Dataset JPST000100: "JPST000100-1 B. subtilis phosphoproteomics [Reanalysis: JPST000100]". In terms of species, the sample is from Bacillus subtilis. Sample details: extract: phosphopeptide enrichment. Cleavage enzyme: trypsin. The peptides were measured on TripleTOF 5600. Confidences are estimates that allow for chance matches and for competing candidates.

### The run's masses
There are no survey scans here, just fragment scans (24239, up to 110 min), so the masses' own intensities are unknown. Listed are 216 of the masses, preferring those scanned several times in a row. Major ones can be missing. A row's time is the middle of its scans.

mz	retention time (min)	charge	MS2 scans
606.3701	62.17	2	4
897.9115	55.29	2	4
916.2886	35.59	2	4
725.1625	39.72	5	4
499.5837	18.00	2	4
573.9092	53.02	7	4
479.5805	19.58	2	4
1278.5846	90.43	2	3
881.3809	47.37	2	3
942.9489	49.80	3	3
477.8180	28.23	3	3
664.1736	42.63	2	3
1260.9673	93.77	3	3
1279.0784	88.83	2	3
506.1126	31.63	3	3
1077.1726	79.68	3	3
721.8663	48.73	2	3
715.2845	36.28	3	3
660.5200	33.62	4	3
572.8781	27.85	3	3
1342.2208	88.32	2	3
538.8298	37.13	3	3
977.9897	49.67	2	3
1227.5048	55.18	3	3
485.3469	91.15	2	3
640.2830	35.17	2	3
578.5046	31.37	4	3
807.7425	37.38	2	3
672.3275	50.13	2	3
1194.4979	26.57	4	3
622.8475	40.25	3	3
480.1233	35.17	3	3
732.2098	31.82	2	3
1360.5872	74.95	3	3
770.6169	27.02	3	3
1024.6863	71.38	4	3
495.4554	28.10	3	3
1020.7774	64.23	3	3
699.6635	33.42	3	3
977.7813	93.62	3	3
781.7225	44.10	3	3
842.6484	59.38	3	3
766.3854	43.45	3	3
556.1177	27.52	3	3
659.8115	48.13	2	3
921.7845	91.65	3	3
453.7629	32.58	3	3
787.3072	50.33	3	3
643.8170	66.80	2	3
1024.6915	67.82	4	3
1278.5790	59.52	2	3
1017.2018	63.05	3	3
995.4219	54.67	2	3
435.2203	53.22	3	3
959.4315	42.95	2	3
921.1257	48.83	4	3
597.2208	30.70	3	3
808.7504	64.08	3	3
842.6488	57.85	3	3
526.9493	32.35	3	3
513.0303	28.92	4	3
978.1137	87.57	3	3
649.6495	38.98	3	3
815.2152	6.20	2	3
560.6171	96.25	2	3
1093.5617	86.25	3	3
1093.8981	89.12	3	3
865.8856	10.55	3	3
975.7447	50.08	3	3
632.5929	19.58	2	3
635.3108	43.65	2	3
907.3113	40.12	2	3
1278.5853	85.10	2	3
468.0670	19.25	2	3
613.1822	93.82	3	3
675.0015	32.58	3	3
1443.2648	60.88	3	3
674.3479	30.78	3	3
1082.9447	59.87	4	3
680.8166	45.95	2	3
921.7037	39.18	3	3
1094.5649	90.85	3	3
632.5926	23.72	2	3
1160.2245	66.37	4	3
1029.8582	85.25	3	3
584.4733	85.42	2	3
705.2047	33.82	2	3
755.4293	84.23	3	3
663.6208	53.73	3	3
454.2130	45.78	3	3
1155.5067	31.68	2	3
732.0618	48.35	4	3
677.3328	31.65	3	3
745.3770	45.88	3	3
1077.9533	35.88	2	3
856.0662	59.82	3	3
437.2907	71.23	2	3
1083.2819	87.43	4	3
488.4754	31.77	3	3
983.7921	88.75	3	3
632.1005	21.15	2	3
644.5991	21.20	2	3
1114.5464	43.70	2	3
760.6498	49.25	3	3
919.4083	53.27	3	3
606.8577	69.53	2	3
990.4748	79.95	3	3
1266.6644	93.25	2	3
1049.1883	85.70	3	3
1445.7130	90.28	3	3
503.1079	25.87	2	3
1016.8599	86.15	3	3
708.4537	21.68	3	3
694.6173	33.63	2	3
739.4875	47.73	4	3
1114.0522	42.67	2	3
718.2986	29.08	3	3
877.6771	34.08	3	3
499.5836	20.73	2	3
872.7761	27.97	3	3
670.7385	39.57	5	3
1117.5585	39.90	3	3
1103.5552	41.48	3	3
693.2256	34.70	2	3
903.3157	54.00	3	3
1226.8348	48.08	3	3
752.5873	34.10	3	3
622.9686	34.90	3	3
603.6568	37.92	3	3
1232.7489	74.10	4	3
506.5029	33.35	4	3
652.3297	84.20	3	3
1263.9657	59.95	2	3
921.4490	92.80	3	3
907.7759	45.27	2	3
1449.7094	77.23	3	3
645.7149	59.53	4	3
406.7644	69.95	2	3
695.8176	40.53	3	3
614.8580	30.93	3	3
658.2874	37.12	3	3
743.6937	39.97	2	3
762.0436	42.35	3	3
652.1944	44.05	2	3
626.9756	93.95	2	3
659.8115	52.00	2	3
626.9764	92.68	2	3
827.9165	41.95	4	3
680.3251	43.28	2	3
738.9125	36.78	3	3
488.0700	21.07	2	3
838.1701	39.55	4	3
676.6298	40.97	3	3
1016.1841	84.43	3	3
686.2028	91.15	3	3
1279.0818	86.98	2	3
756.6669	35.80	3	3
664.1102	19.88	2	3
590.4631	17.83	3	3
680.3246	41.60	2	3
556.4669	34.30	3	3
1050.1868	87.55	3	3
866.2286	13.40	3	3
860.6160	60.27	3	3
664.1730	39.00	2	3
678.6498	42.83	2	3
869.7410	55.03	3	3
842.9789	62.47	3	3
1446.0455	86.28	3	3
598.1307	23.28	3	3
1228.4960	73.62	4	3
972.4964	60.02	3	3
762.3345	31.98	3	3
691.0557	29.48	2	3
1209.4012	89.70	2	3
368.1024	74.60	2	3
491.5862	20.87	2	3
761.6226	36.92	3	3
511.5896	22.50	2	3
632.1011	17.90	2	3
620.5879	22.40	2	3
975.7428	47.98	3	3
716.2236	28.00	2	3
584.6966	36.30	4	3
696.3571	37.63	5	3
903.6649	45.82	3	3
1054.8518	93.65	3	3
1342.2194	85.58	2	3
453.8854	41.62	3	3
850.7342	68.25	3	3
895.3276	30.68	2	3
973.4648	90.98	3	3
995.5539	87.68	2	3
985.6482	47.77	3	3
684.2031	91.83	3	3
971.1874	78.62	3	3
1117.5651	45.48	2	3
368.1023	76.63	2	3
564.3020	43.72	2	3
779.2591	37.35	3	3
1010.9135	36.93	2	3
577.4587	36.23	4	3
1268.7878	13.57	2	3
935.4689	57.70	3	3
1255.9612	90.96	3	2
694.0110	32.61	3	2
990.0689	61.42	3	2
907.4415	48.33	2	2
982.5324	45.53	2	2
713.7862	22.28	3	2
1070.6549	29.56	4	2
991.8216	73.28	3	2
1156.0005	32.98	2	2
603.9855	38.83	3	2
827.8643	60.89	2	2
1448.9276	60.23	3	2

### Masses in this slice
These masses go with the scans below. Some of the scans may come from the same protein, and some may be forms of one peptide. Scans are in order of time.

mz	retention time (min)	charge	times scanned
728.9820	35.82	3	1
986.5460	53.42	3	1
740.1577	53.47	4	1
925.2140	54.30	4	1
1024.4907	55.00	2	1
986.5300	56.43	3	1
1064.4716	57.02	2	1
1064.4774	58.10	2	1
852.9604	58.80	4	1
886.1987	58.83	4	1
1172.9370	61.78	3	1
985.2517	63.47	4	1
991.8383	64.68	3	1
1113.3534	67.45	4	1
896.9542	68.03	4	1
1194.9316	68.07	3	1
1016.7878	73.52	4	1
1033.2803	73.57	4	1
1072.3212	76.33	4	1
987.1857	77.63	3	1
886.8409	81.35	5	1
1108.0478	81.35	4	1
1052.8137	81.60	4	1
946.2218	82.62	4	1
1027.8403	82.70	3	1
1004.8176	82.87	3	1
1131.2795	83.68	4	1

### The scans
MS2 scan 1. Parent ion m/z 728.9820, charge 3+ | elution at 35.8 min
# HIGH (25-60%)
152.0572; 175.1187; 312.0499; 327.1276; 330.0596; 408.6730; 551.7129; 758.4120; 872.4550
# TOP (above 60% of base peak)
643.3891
Peak annotations:
175.12	y1 +R
643.39	y5
758.41	y6 +D
872.46	y7 +N
327.13	b3-H3PO4
551.71	b9-H3PO4 2+
Interpretation: S(+79.97)QEEHNHEELNDQLQVR
P(correct): 0.90
From: Lysine--tRNA ligase (lysS, P37477)

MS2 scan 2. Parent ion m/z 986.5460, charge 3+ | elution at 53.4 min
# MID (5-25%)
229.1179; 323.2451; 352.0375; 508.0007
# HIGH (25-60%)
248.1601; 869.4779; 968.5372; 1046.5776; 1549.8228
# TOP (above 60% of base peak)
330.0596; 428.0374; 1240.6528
Peak annotations:
248.16	y2 +TK
1046.58	y10
1240.65	y12 +GH
1549.82	y15 +TAH
869.48	b8
968.54	b9 +V
323.25	b3-H2O
229.12	internal VE
Interpretation: KLVEANVDVIVIDTAHGHSQGVLNTVTK
P(correct): 0.60
From: Inosine-5'-monophosphate dehydrogenase (guaB, P21879), if the peptide is right

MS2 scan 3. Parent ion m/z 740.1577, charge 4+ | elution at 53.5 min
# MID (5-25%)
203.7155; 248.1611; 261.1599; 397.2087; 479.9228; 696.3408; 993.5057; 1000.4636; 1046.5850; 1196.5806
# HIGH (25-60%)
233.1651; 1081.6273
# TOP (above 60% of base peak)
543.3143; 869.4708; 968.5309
Peak annotations:
248.16	y2 +TK
1046.59	y10
869.47	b8
1081.63	b10 +VI
Interpretation: KLVEANVDVIVIDTAHGHSQGVLNTVTK
P(correct): 0.60
From: Inosine-5'-monophosphate dehydrogenase (guaB, P21879), if the peptide is right

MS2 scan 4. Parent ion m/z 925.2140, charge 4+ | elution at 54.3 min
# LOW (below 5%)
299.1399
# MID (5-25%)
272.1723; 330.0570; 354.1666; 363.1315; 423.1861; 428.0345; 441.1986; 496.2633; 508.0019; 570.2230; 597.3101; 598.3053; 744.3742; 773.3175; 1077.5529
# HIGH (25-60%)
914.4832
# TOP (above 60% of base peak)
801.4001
Peak annotations:
272.17	y2 +PR
496.26	y4 +SH
597.31	y5 +T
744.37	y6 +F
801.40	y7 +G
914.48	y8 +L
1077.55	y9 +Y
354.17	b3-NH3
441.20	b4-NH3
Interpretation: QLESMQGPSVTVNHQKVIQLSSNN(+0.98)YLGFTSHPR
P(correct): 0.15
Other contenders: Q(+0.98)LESMQGPSVTVNHQKVIQLSSNNYLGFTSHPR [0.10]; QLESMQGPSVTVN(+0.98)HQKVIQLSSNNYLGFTSHPR [0.10]; QLESMQGPSVTVNHQKVIQLSSN(+0.98)NYLGFTSHPR [0.05]
From: 8-amino-7-oxononanoate synthase 1 (kbl, O31777), if the peptide is right

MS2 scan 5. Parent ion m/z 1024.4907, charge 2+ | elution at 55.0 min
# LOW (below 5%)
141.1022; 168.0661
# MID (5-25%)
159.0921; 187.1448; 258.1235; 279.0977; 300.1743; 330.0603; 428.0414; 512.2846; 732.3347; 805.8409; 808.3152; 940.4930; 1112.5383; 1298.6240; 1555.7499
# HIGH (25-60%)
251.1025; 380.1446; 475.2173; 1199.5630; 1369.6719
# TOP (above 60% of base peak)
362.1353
Peak annotations:
512.28	y4
940.49	y8
1112.54	y10 +GD
1199.56	y11 +S
1298.62	y12 +V
1369.67	y13 +A
1555.75	y14 +W
279.10	b2 +DY
380.14	b3 +T
362.14	b3-H2O
475.22	b4-H2O
732.33	b6-H2O
251.10	a2
258.12	internal WA
159.09	W immonium
Interpretation: DYTIWAVSGDSVQNHIDK
P(correct): 0.99
From: Lichenan-specific phosphotransferase enzyme IIB component (licB, P46318)

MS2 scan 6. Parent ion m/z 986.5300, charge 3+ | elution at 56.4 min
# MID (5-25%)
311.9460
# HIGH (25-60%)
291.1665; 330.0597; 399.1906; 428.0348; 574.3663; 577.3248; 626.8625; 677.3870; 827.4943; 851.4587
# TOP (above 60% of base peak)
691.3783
Peak annotations:
291.17	y3 +SGK
574.37	y6 +GLI
577.32	b10 2+
626.86	b11 2+ +V
691.38	b12 2+ +E
Interpretation: AVVRKAIYHDVEVYGIYNGYAGLISGK via the M+2 peak
P(correct): 0.40
Other contenders: AVVRKAIYHDVEVYGIYN(+0.98)GYAGLISGK via the M+1 peak [0.20]
From: ATP-dependent 6-phosphofructokinase (pfkA, O34529), if the peptide is right

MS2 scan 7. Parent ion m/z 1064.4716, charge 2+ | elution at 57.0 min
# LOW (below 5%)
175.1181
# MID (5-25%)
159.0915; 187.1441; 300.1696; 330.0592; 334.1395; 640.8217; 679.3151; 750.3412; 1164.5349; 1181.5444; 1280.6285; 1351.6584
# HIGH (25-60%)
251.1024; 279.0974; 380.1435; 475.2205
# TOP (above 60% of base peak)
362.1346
Peak annotations:
279.10	b2 +DY
380.14	b3 +T
679.32	b5 +IW
750.34	b6 +A
1181.54	y11-H3PO4
1280.63	y12-H3PO4
640.82	y12-H3PO4 2+
1351.66	y13-H3PO4
362.13	b3-H2O
475.22	b4-H2O
251.10	a2
300.17	internal IW
159.09	W immonium
Interpretation: DYTIWAVS(+79.97)GDSVQNHIDK
P(correct): 0.50
Other contenders: DYTIWAVSGDS(+79.97)VQNHIDK [0.40]
From: Lichenan-specific phosphotransferase enzyme IIB component (licB, P46318)

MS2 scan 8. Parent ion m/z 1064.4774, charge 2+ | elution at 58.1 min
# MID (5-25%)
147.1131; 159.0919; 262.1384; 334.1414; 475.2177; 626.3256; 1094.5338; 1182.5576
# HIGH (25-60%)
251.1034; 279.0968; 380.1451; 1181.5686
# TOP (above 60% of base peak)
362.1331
Peak annotations:
147.11	y1 +K
262.14	y2 +D
626.33	y5 +NHI
279.10	b2 +DY
380.15	b3 +T
1094.53	y10-H3PO4
1181.57	y11-H3PO4
362.13	b3-H2O
475.22	b4-H2O
251.10	a2
159.09	W immonium
Interpretation: DYTIWAVSGDS(+79.97)VQNHIDK
P(correct): 0.80
Other contenders: DYTIWAVS(+79.97)GDSVQNHIDK [0.10]
From: Lichenan-specific phosphotransferase enzyme IIB component (licB, P46318)

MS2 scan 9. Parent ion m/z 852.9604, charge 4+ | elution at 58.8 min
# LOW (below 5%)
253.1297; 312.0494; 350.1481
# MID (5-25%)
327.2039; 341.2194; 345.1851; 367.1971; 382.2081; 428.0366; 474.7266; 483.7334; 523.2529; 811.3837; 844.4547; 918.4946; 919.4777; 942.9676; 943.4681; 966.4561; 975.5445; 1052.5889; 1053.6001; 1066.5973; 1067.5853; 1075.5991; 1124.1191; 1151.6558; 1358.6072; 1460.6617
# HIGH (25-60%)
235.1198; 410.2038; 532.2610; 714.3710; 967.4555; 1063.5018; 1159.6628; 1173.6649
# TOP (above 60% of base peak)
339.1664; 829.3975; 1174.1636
Peak annotations:
341.22	y3 +PPK
714.37	y6 +GC(+57.02)R
829.40	y7 +N(+0.98)
966.46	y8 +H
483.73	y8 2+
1063.50	y9 +P
532.26	y9 2+
1052.59	b11
975.54	b19 2+
1075.60	b21 2+ +VT
1124.12	b22 2+ +P
1173.66	b23 2+ +V
367.20	b4-H2O
1066.60	b21-H2O 2+
350.15	internal PHN(+0.98)
1174.16	b23 2+ iso1
Interpretation: EAAIRALQAAGLEVTAIRDVTPVPHN(+0.98)GC(+57.02)RPPK
P(correct): 0.90
From: Small ribosomal subunit protein uS11 (rpsK, P04969)

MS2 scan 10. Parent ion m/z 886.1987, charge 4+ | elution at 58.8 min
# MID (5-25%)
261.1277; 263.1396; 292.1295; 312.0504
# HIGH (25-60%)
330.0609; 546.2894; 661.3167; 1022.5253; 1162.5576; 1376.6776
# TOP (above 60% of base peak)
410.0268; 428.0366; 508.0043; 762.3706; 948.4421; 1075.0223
Peak annotations:
546.29	y6
661.32	y7 +D
762.37	y8 +T
948.44	y9 +W
1162.56	y11 +DV
1376.68	y13 +TL
Interpretation: VSYQVENTRVGQVANYDKLTLDVWTDGSTGPK via the M+1 peak
P(correct): 0.55
From: DNA-directed RNA polymerase subunit alpha (rpoA, P20429), if the peptide is right

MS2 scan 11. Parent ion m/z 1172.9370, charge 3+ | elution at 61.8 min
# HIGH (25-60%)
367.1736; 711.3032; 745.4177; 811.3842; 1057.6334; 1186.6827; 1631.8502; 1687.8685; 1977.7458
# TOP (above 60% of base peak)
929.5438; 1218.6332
Peak annotations:
745.42	y7
929.54	y9 +AI
1057.63	y10 +K
1186.68	y11 +E
367.17	b3 +THQ
711.30	b6 +SQE
Interpretation: THQSQEVISAYQDLTKEELEEKAIEVTIAGR via the M+1 peak
P(correct): 0.55
From: Lysine--tRNA ligase (lysS, P37477), if the peptide is right

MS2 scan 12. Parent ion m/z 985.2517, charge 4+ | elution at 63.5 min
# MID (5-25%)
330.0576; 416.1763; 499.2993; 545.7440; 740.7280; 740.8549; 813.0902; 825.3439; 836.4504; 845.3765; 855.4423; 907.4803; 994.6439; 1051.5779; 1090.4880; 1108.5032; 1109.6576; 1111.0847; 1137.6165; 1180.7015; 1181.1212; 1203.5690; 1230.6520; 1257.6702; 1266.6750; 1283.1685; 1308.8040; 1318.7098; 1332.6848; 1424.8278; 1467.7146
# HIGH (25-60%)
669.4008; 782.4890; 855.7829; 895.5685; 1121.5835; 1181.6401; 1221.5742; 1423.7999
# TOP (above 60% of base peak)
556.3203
Peak annotations:
499.30	y4
556.32	y5 +G
669.40	y6 +L
782.49	y7 +L
895.57	y8 +L
994.64	y9 +V
1109.66	y10 +D
1180.70	y11 +A
1308.80	y12 +K
1423.80	y13 +D
1051.58	y19 2+
1137.62	y21 2+ +GD
1181.12	y22 2+ +S
1230.65	y23 2+ +V
416.18	b4
1108.50	b10
1221.57	b11 +I
1257.67	y24-NH3 2+
1090.49	b10-H2O
545.74	b10-H2O 2+
1203.57	b11-H2O
Interpretation: SAQEQGKDYTIWAVSGDSVQNHIDKADVLLLGPQVR
P(correct): 0.90
From: Lichenan-specific phosphotransferase enzyme IIB component (licB, P46318)

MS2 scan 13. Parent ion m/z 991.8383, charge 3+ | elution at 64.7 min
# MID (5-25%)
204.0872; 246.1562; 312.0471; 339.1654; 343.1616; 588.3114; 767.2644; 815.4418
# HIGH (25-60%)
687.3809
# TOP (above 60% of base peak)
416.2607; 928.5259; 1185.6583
Peak annotations:
246.16	y2 +AR
416.26	y4 +GI
588.31	y6 +GD
687.38	y7 +V
815.44	y8 +Q
928.53	y9 +I
1185.66	y12 +GTV
343.16	internal VQD
Interpretation: QQIQNYQSDIEVQDVGTVIQVGDGIAR
P(correct): 0.90
From: ATP synthase subunit alpha (atpA, P37808)

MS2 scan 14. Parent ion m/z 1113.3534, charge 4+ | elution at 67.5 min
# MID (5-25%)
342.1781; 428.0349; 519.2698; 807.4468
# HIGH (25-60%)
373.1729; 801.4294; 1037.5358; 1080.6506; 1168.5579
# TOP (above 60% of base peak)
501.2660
Peak annotations:
501.27	y4
807.45	b7
1037.54	b9 +TE
519.27	b9 2+
1168.56	b10 +M
373.17	internal TGVD
Interpretation: VQVEHTITEMITGVDIVQTQILVAQGHSLHSKKVNIPEQK via the M+2 peak
P(correct): 0.25
Other contenders: VQVEHTITEMITGVDIVQTQILVAQGHSLHSKKVN(+0.98)IPEQK via the M+1 peak [0.15]; VQVEHTITEMITGVDIVQTQILVAQ(+0.98)GHSLHSKKVNIPEQK via the M+1 peak [0.05]; VQVEHTITEMITGVDIVQTQ(+0.98)ILVAQGHSLHSKKVNIPEQK via the M+1 peak [0.05]
From: Pyruvate carboxylase (pyc, Q9KWU4), if the peptide is right

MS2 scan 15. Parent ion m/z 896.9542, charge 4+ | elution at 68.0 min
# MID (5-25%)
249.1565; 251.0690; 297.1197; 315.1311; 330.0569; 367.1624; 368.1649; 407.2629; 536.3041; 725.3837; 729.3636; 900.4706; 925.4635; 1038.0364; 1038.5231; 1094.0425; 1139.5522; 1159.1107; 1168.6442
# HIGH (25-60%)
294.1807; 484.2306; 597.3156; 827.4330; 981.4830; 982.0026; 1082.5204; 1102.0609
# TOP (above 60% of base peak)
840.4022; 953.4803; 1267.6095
Peak annotations:
294.18	y2 +FK
407.26	y3 +I
536.30	y4 +E
827.43	y6 +QY
981.48	y16 2+
1038.04	y17 2+ +I
1102.06	y18 2+ +Q
484.23	b5
597.32	b6 +L
725.38	b7 +Q
840.40	b8 +D
953.48	b9 +L
1082.52	b10 +E
1139.55	b11 +G
1267.61	b12 +Q
297.12	internal EGQ-H2O
315.13	internal EGQ
Interpretation: AGFAHLQDLEGQIQIYVRKDSVGDDQYEIFK via the M+2 peak
P(correct): 0.99
From: Lysine--tRNA ligase (lysS, P37477)

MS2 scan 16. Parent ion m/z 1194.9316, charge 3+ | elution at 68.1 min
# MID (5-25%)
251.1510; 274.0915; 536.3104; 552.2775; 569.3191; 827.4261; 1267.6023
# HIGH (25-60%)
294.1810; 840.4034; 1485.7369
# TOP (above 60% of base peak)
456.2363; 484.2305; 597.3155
Peak annotations:
294.18	y2 +FK
536.31	y4 +EI
827.43	y6 +QY
484.23	b5
597.32	b6 +L
840.40	b8 +QD
1267.60	b12
456.24	a5
569.32	a6
251.15	internal HL
Interpretation: AGFAHLQDLEGQIQIYVRKDSVGDDQYEIFK
P(correct): 0.60
From: Lysine--tRNA ligase (lysS, P37477), if the peptide is right

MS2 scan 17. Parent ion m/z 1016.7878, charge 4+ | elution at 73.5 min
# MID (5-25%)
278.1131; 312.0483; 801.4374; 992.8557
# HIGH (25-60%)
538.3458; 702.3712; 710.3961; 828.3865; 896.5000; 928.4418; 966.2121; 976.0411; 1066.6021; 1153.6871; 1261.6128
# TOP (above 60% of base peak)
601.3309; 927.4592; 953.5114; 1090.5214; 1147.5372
Peak annotations:
538.35	y4
710.40	y6 +GD
896.50	y8 +SV
953.51	y9 +G
1066.60	y10 +L
976.04	y18 2+
828.39	b7
927.46	b8 +V
1090.52	b9 +Y
1147.54	b10 +G
Interpretation: AIYHDVEVYGIYN(+0.98)GYAGLISGKIEKLELGSVGDIIHR via the M+1 peak
P(correct): 0.70
Other contenders: AIYHDVEVYGIYNGYAGLISGKIEKLELGSVGDIIHR via the M+2 peak [0.20]
From: ATP-dependent 6-phosphofructokinase (pfkA, O34529)

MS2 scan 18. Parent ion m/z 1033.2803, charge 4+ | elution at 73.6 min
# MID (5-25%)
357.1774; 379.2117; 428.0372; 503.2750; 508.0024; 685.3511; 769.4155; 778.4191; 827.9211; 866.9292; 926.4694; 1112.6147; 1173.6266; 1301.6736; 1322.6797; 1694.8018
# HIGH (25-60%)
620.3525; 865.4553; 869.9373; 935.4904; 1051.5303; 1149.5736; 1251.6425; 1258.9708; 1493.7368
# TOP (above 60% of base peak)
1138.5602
Peak annotations:
379.21	y3 +GFR
620.35	y6 +GAL
778.42	y8 +SA
865.46	y9 +S
1051.53	y10 +W
1138.56	y11 +S
1251.64	y12 +I
1322.68	y13 +A
1493.74	y15 +GN
357.18	b3 +NIE
685.35	b7
935.49	b9 +HI
827.92	b15 2+
869.94	b16-NH3 2+
926.47	b17-NH3 2+
Interpretation: NIESGIAHIRSTFNNTIVTITDTHGNAISWSSAGALGFR via the M+1 peak
P(correct): 0.85
From: Small ribosomal subunit protein uS11 (rpsK, P04969)

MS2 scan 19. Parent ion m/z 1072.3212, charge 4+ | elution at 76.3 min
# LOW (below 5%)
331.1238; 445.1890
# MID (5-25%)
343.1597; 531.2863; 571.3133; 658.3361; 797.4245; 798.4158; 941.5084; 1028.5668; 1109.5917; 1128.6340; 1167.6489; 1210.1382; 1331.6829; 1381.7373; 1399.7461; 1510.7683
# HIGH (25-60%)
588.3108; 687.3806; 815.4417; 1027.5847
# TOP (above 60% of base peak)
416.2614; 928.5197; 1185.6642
Against scan 13, this peptide measures about 1312.76 Da heavier. Recurring here: that scan's y4, y6, y7, y8 and y9.
Peak annotations:
416.26	y4
531.29	y5 +D
588.31	y6 +G
687.38	y7 +V
815.44	y8 +Q
928.52	y9 +I
1027.58	y10 +V
1128.63	y11 +T
1399.75	y14 +DVG
658.34	b6
1185.66	b11
797.42	y8-H2O
798.42	y8-NH3
1381.74	y14-H2O
1510.77	y15-NH3
941.51	b9-H2O
1167.65	b11-H2O
331.12	internal QSD
343.16	internal VQD
445.19	internal SDIE
Interpretation: SIKAEEISTLIKQQIQNYQSDIEVQDVGTVIQVGDGIAR
P(correct): 0.90
From: ATP synthase subunit alpha (atpA, P37808)

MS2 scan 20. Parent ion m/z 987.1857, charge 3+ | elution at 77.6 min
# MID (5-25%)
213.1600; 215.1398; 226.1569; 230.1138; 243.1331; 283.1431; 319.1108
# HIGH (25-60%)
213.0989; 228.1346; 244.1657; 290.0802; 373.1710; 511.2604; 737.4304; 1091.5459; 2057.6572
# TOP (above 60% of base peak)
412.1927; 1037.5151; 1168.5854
Peak annotations:
213.10	y2 +GH
412.19	y4 +AQ
511.26	y5 +V
737.43	y7 +IL
228.13	b2 +VQ
1037.52	b9
1168.59	b10 +M
213.16	internal IV
215.14	internal TI
230.11	internal QT
373.17	internal TGVD
Interpretation: VQVEHTITEMITGVDIVQTQILVAQGH
P(correct): 0.90
From: Pyruvate carboxylase (pyc, Q9KWU4)

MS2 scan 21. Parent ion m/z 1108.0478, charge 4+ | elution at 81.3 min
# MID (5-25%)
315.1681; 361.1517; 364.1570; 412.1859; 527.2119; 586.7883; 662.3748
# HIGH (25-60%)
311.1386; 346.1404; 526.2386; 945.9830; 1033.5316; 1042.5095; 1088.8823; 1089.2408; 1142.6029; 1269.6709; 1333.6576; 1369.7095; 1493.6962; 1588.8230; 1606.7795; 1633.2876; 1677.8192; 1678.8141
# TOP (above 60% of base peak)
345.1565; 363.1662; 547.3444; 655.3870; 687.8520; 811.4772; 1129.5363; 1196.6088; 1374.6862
Peak annotations:
547.34	y5
662.37	y6 +D
1033.53	y9 +EEI
1196.61	y10 +Y
1333.66	y11 +H
1493.70	y12 +C(+57.02)
1606.78	y13 +L
1677.82	y14 +A
1369.71	y24 2+
363.17	b3 +NTF
526.24	b4 +Y
345.16	b3-H2O
346.14	b3-NH3
311.14	internal FY
315.17	internal LNS
412.19	internal TFY
527.21	internal TFYD
1678.81	y14 iso1
Interpretation: NTFYDTFYIPAYGHHNVLNSLAVIALC(+57.02)HYEEIDSSIIK via the M+1 peak
P(correct): 0.80
Other contenders: NTFYDTFYIPAYGHHN(+0.98)VLNSLAVIALC(+57.02)HYEEIDSSIIK [0.05]
From: UDP-N-acetylmuramate--L-alanine ligase (murC, P40778)

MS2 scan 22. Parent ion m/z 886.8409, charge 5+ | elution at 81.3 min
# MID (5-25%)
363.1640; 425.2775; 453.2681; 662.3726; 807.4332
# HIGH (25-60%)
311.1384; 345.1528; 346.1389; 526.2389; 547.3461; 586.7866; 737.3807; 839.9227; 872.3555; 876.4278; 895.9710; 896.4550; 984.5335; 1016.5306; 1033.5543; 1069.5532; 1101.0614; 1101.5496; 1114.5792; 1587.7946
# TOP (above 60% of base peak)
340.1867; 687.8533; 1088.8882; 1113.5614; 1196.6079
Peak annotations:
547.35	y5
662.37	y6 +D
1033.55	y9 +EEI
1196.61	y10 +Y
895.97	y15 2+
363.16	b3 +NTF
526.24	b4 +Y
1016.53	y9-NH3
345.15	b3-H2O
346.14	b3-NH3
872.36	b7-NH3
Interpretation: NTFYDTFYIPAYGHHNVLNSLAVIALC(+57.02)HYEEIDSSIIK via the M+2 peak
P(correct): 0.50
From: UDP-N-acetylmuramate--L-alanine ligase (murC, P40778), if the peptide is right

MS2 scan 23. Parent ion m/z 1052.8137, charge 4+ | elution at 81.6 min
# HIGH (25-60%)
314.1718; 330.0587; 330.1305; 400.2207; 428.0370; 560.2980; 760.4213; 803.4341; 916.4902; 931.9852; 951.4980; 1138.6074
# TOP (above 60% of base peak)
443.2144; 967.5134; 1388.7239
Peak annotations:
760.42	y7
314.17	b3 +LAE
443.21	b4 +E
803.43	b15 2+
931.99	b17 2+ +EQ
330.13	internal AEE
400.22	internal ISQA
Interpretation: LAEEVTSLVHGREALEQAINISQALFSGNIKELSAQDVK
P(correct): 0.60
From: Tyrosine--tRNA ligase 1 (tyrS1, P22326), if the peptide is right

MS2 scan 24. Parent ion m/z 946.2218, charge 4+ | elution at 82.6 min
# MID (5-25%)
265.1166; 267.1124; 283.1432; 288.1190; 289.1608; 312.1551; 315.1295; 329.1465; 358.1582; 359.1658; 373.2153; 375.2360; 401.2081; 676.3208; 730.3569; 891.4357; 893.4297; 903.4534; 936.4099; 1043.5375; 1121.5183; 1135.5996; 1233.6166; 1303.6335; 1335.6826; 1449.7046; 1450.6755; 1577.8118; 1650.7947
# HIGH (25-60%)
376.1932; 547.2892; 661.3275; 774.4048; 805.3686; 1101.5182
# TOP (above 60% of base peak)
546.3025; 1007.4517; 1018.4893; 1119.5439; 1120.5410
Peak annotations:
375.24	y3 +SLR
547.29	y5 +GD
676.32	y6 +E
805.37	y7 +E
936.41	y8 +M
1007.45	y9 +A
1120.54	y10 +I
1233.62	y11 +L
1449.70	y13 +ES
1577.81	y14 +K
893.43	y16 2+ +HA
1303.63	y12-NH3
329.15	internal QEA
Interpretation: VLYTEIFVQEAFNEIEAHAKESLIAMEEGDSLR
P(correct): 0.90
From: Probable acyl-CoA dehydrogenase (fadE, O32176)

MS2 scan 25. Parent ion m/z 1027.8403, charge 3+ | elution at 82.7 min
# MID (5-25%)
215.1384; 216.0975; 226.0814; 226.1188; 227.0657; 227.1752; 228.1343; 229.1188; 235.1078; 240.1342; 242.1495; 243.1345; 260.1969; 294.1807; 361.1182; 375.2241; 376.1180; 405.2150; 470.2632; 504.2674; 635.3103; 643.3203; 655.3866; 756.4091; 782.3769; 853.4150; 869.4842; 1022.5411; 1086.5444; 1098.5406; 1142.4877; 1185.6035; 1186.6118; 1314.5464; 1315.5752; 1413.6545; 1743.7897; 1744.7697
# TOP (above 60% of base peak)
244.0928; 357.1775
Peak annotations:
260.20	y2 +IK
375.22	y3 +D
504.27	y4 +E
635.31	y5 +M
782.38	y6 +F
853.42	y7 +A
1142.49	y9 +C(+57.02)E
1413.65	y12 +VTA
1743.79	y15 +GC(+57.02)L
244.09	b2 +DQ
357.18	b3 +L
470.26	b4 +I
226.08	b2-H2O
227.07	b2-NH3
216.10	a2
215.14	internal IT
227.18	internal LI
229.12	internal DI
235.11	internal YA
242.15	internal QL
361.12	internal AC(+57.02)E
376.12	internal MED
405.22	internal GIYA
Interpretation: DQLIITGIYAHIGC(+57.02)LVTAC(+57.02)EAFMEDIK
P(correct): 0.99
From: Isochorismatase (dhbB, P45743)

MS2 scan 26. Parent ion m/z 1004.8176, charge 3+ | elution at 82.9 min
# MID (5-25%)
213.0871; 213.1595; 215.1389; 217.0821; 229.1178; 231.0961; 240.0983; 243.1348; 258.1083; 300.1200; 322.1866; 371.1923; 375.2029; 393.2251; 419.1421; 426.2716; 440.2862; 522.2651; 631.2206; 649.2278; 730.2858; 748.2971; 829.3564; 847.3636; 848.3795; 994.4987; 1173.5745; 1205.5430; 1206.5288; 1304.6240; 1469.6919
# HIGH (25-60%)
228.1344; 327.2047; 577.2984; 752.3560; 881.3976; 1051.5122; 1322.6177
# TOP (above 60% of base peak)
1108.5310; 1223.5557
Peak annotations:
322.19	y2 +FR
393.23	y3 +A
522.27	y4 +E
752.36	y6 +TE
881.40	y7 +E
994.50	y8 +L
1051.51	y9 +G
1108.53	y10 +G
1223.56	y11 +N(+0.98)
1322.62	y12 +V
1469.69	y13 +F
419.14	b4
649.23	b6 +TE
748.30	b7 +V
847.36	b8 +V
1173.57	b11 +VQV
1205.54	y11-H2O
1206.53	y11-NH3
1304.62	y12-H2O
631.22	b6-H2O
730.29	b7-H2O
829.36	b8-H2O
213.09	internal TE-H2O
213.16	internal VI
215.14	internal IE-CO
217.08	internal DT
228.13	internal VQ
229.12	internal EV
231.10	internal TE
240.10	internal EQ-H2O
243.13	internal IE
258.11	internal EQ
327.20	internal VVQ
371.19	internal IEQ
375.20	internal QFV
426.27	internal VVVQ
440.29	internal VQVI
Interpretation: SDTDTEVVVQVIEQFVN(+0.98)GGLETEEAFR
P(correct): 0.99
From: Glutamine--fructose-6-phosphate aminotransferase [isomerizing] (glmS, P0CI73)

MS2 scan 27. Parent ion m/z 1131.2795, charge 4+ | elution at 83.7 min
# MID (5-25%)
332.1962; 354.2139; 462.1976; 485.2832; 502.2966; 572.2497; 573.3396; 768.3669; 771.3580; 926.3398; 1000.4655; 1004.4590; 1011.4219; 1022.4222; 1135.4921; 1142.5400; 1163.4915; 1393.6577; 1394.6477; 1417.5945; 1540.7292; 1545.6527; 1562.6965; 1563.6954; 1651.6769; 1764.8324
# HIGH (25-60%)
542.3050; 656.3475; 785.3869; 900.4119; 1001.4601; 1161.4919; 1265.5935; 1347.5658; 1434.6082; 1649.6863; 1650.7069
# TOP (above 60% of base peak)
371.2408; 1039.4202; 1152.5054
Peak annotations:
371.24	y3 +PVR
485.28	y4 +N
542.31	y5 +G
656.35	y6 +N
785.39	y7 +E
900.41	y8 +D
1001.46	y9 +T
1161.49	y10 +C(+57.02)
1347.57	y11 +W
1434.61	y12 +S
1649.69	y14 +SQ
926.34	b9
1039.42	b10 +I
1152.51	b11 +L
1265.59	b12 +I
1393.66	b13 +Q
1540.73	b14 +F
354.21	y3-NH3
768.37	y7-NH3
572.25	y10-H2O 2+
1417.59	y12-NH3
1545.65	y13-NH3
1135.49	b11-NH3
1011.42	a10
332.20	internal FLA
462.20	internal QFAD
Interpretation: DNGSWHDGGILIQFADQWAAVFLAFLSQSWC(+57.02)TDENGNPVR
P(correct): 0.90
From: Uncharacterized protein YukJ (yukJ, C0SPB1)

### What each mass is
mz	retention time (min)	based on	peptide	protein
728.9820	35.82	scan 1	S(+79.97)QEEHNHEELNDQLQVR	lysS
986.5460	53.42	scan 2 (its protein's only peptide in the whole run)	KLVEANVDVIVIDTAHGHSQGVLNTVTK (uncertain)	guaB, if the peptide is right (rests on one peptide)
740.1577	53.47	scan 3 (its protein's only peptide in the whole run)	KLVEANVDVIVIDTAHGHSQGVLNTVTK (uncertain)	guaB, if the peptide is right (rests on one peptide)
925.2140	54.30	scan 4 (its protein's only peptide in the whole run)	QLESMQGPSVTVNHQKVIQLSSNN(+0.98)YLGFTSHPR (only a guess)	kbl, if the peptide is right (rests on one peptide)
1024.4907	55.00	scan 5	DYTIWAVSGDSVQNHIDK	licB
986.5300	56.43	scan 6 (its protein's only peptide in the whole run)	AVVRKAIYHDVEVYGIYNGYAGLISGK via the M+2 peak (only a guess)	pfkA, if the peptide is right (rests on one peptide)
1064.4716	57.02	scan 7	DYTIWAVS(+79.97)GDSVQNHIDK (site uncertain)	licB
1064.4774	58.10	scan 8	DYTIWAVSGDS(+79.97)VQNHIDK (site uncertain)	licB
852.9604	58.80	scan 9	EAAIRALQAAGLEVTAIRDVTPVPHN(+0.98)GC(+57.02)RPPK	rpsK
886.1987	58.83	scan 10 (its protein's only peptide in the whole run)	VSYQVENTRVGQVANYDKLTLDVWTDGSTGPK via the M+1 peak (uncertain)	rpoA, if the peptide is right (rests on one peptide)
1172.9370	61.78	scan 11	THQSQEVISAYQDLTKEELEEKAIEVTIAGR via the M+1 peak (uncertain)	lysS, if the peptide is right
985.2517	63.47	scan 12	SAQEQGKDYTIWAVSGDSVQNHIDKADVLLLGPQVR	licB
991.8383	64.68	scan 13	QQIQNYQSDIEVQDVGTVIQVGDGIAR	atpA
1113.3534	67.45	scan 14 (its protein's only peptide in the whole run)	VQVEHTITEMITGVDIVQTQILVAQGHSLHSKKVNIPEQK via the M+2 peak (only a guess)	pyc, if the peptide is right (rests on one peptide)
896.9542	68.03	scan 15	AGFAHLQDLEGQIQIYVRKDSVGDDQYEIFK via the M+2 peak	lysS
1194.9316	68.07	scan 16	AGFAHLQDLEGQIQIYVRKDSVGDDQYEIFK (uncertain)	lysS, if the peptide is right
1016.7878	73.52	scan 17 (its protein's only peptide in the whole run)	AIYHDVEVYGIYN(+0.98)GYAGLISGKIEKLELGSVGDIIHR via the M+1 peak (uncertain)	pfkA (rests on one peptide)
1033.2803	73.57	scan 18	NIESGIAHIRSTFNNTIVTITDTHGNAISWSSAGALGFR via the M+1 peak	rpsK
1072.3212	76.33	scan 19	SIKAEEISTLIKQQIQNYQSDIEVQDVGTVIQVGDGIAR	atpA
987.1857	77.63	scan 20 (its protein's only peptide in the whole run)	VQVEHTITEMITGVDIVQTQILVAQGH	pyc (rests on one peptide)
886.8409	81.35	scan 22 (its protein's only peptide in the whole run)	NTFYDTFYIPAYGHHNVLNSLAVIALC(+57.02)HYEEIDSSIIK via the M+2 peak (only a guess)	murC, if the peptide is right (rests on one peptide)
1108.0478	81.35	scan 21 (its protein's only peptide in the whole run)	NTFYDTFYIPAYGHHNVLNSLAVIALC(+57.02)HYEEIDSSIIK via the M+1 peak (uncertain)	murC (rests on one peptide)
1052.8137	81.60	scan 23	LAEEVTSLVHGREALEQAINISQALFSGNIKELSAQDVK (uncertain)	tyrS1, if the peptide is right
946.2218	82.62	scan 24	VLYTEIFVQEAFNEIEAHAKESLIAMEEGDSLR	fadE
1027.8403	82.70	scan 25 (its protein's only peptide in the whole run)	DQLIITGIYAHIGC(+57.02)LVTAC(+57.02)EAFMEDIK	dhbB (rests on one peptide)
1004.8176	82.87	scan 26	SDTDTEVVVQVIEQFVN(+0.98)GGLETEEAFR	glmS
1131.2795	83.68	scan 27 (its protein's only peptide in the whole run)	DNGSWHDGGILIQFADQWAAVFLAFLSQSWC(+57.02)TDENGNPVR	yukJ (rests on one peptide)

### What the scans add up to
- Scans 1 and 15: 2 peptides of Lysine--tRNA ligase (lysS, P37477). These scans cover residues 2-18 and 80-110 of its 499 residues. Scans 11 and 16 may belong here too.
- Scans 5, 7, 8 and 12: 2 peptides of Lichenan-specific phosphotransferase enzyme IIB component (licB, P46318). These scans cover residues 23-58 of its 102 residues.
- Scans 9 and 18: 2 peptides of Small ribosomal subunit protein uS11 (rpsK, P04969). These scans cover residues 17-55 and 96-127 of its 131 residues.
- Scans 13 and 19: 2 peptides of ATP synthase subunit alpha (atpA, P37808). These scans cover residues 2-40 of its 502 residues.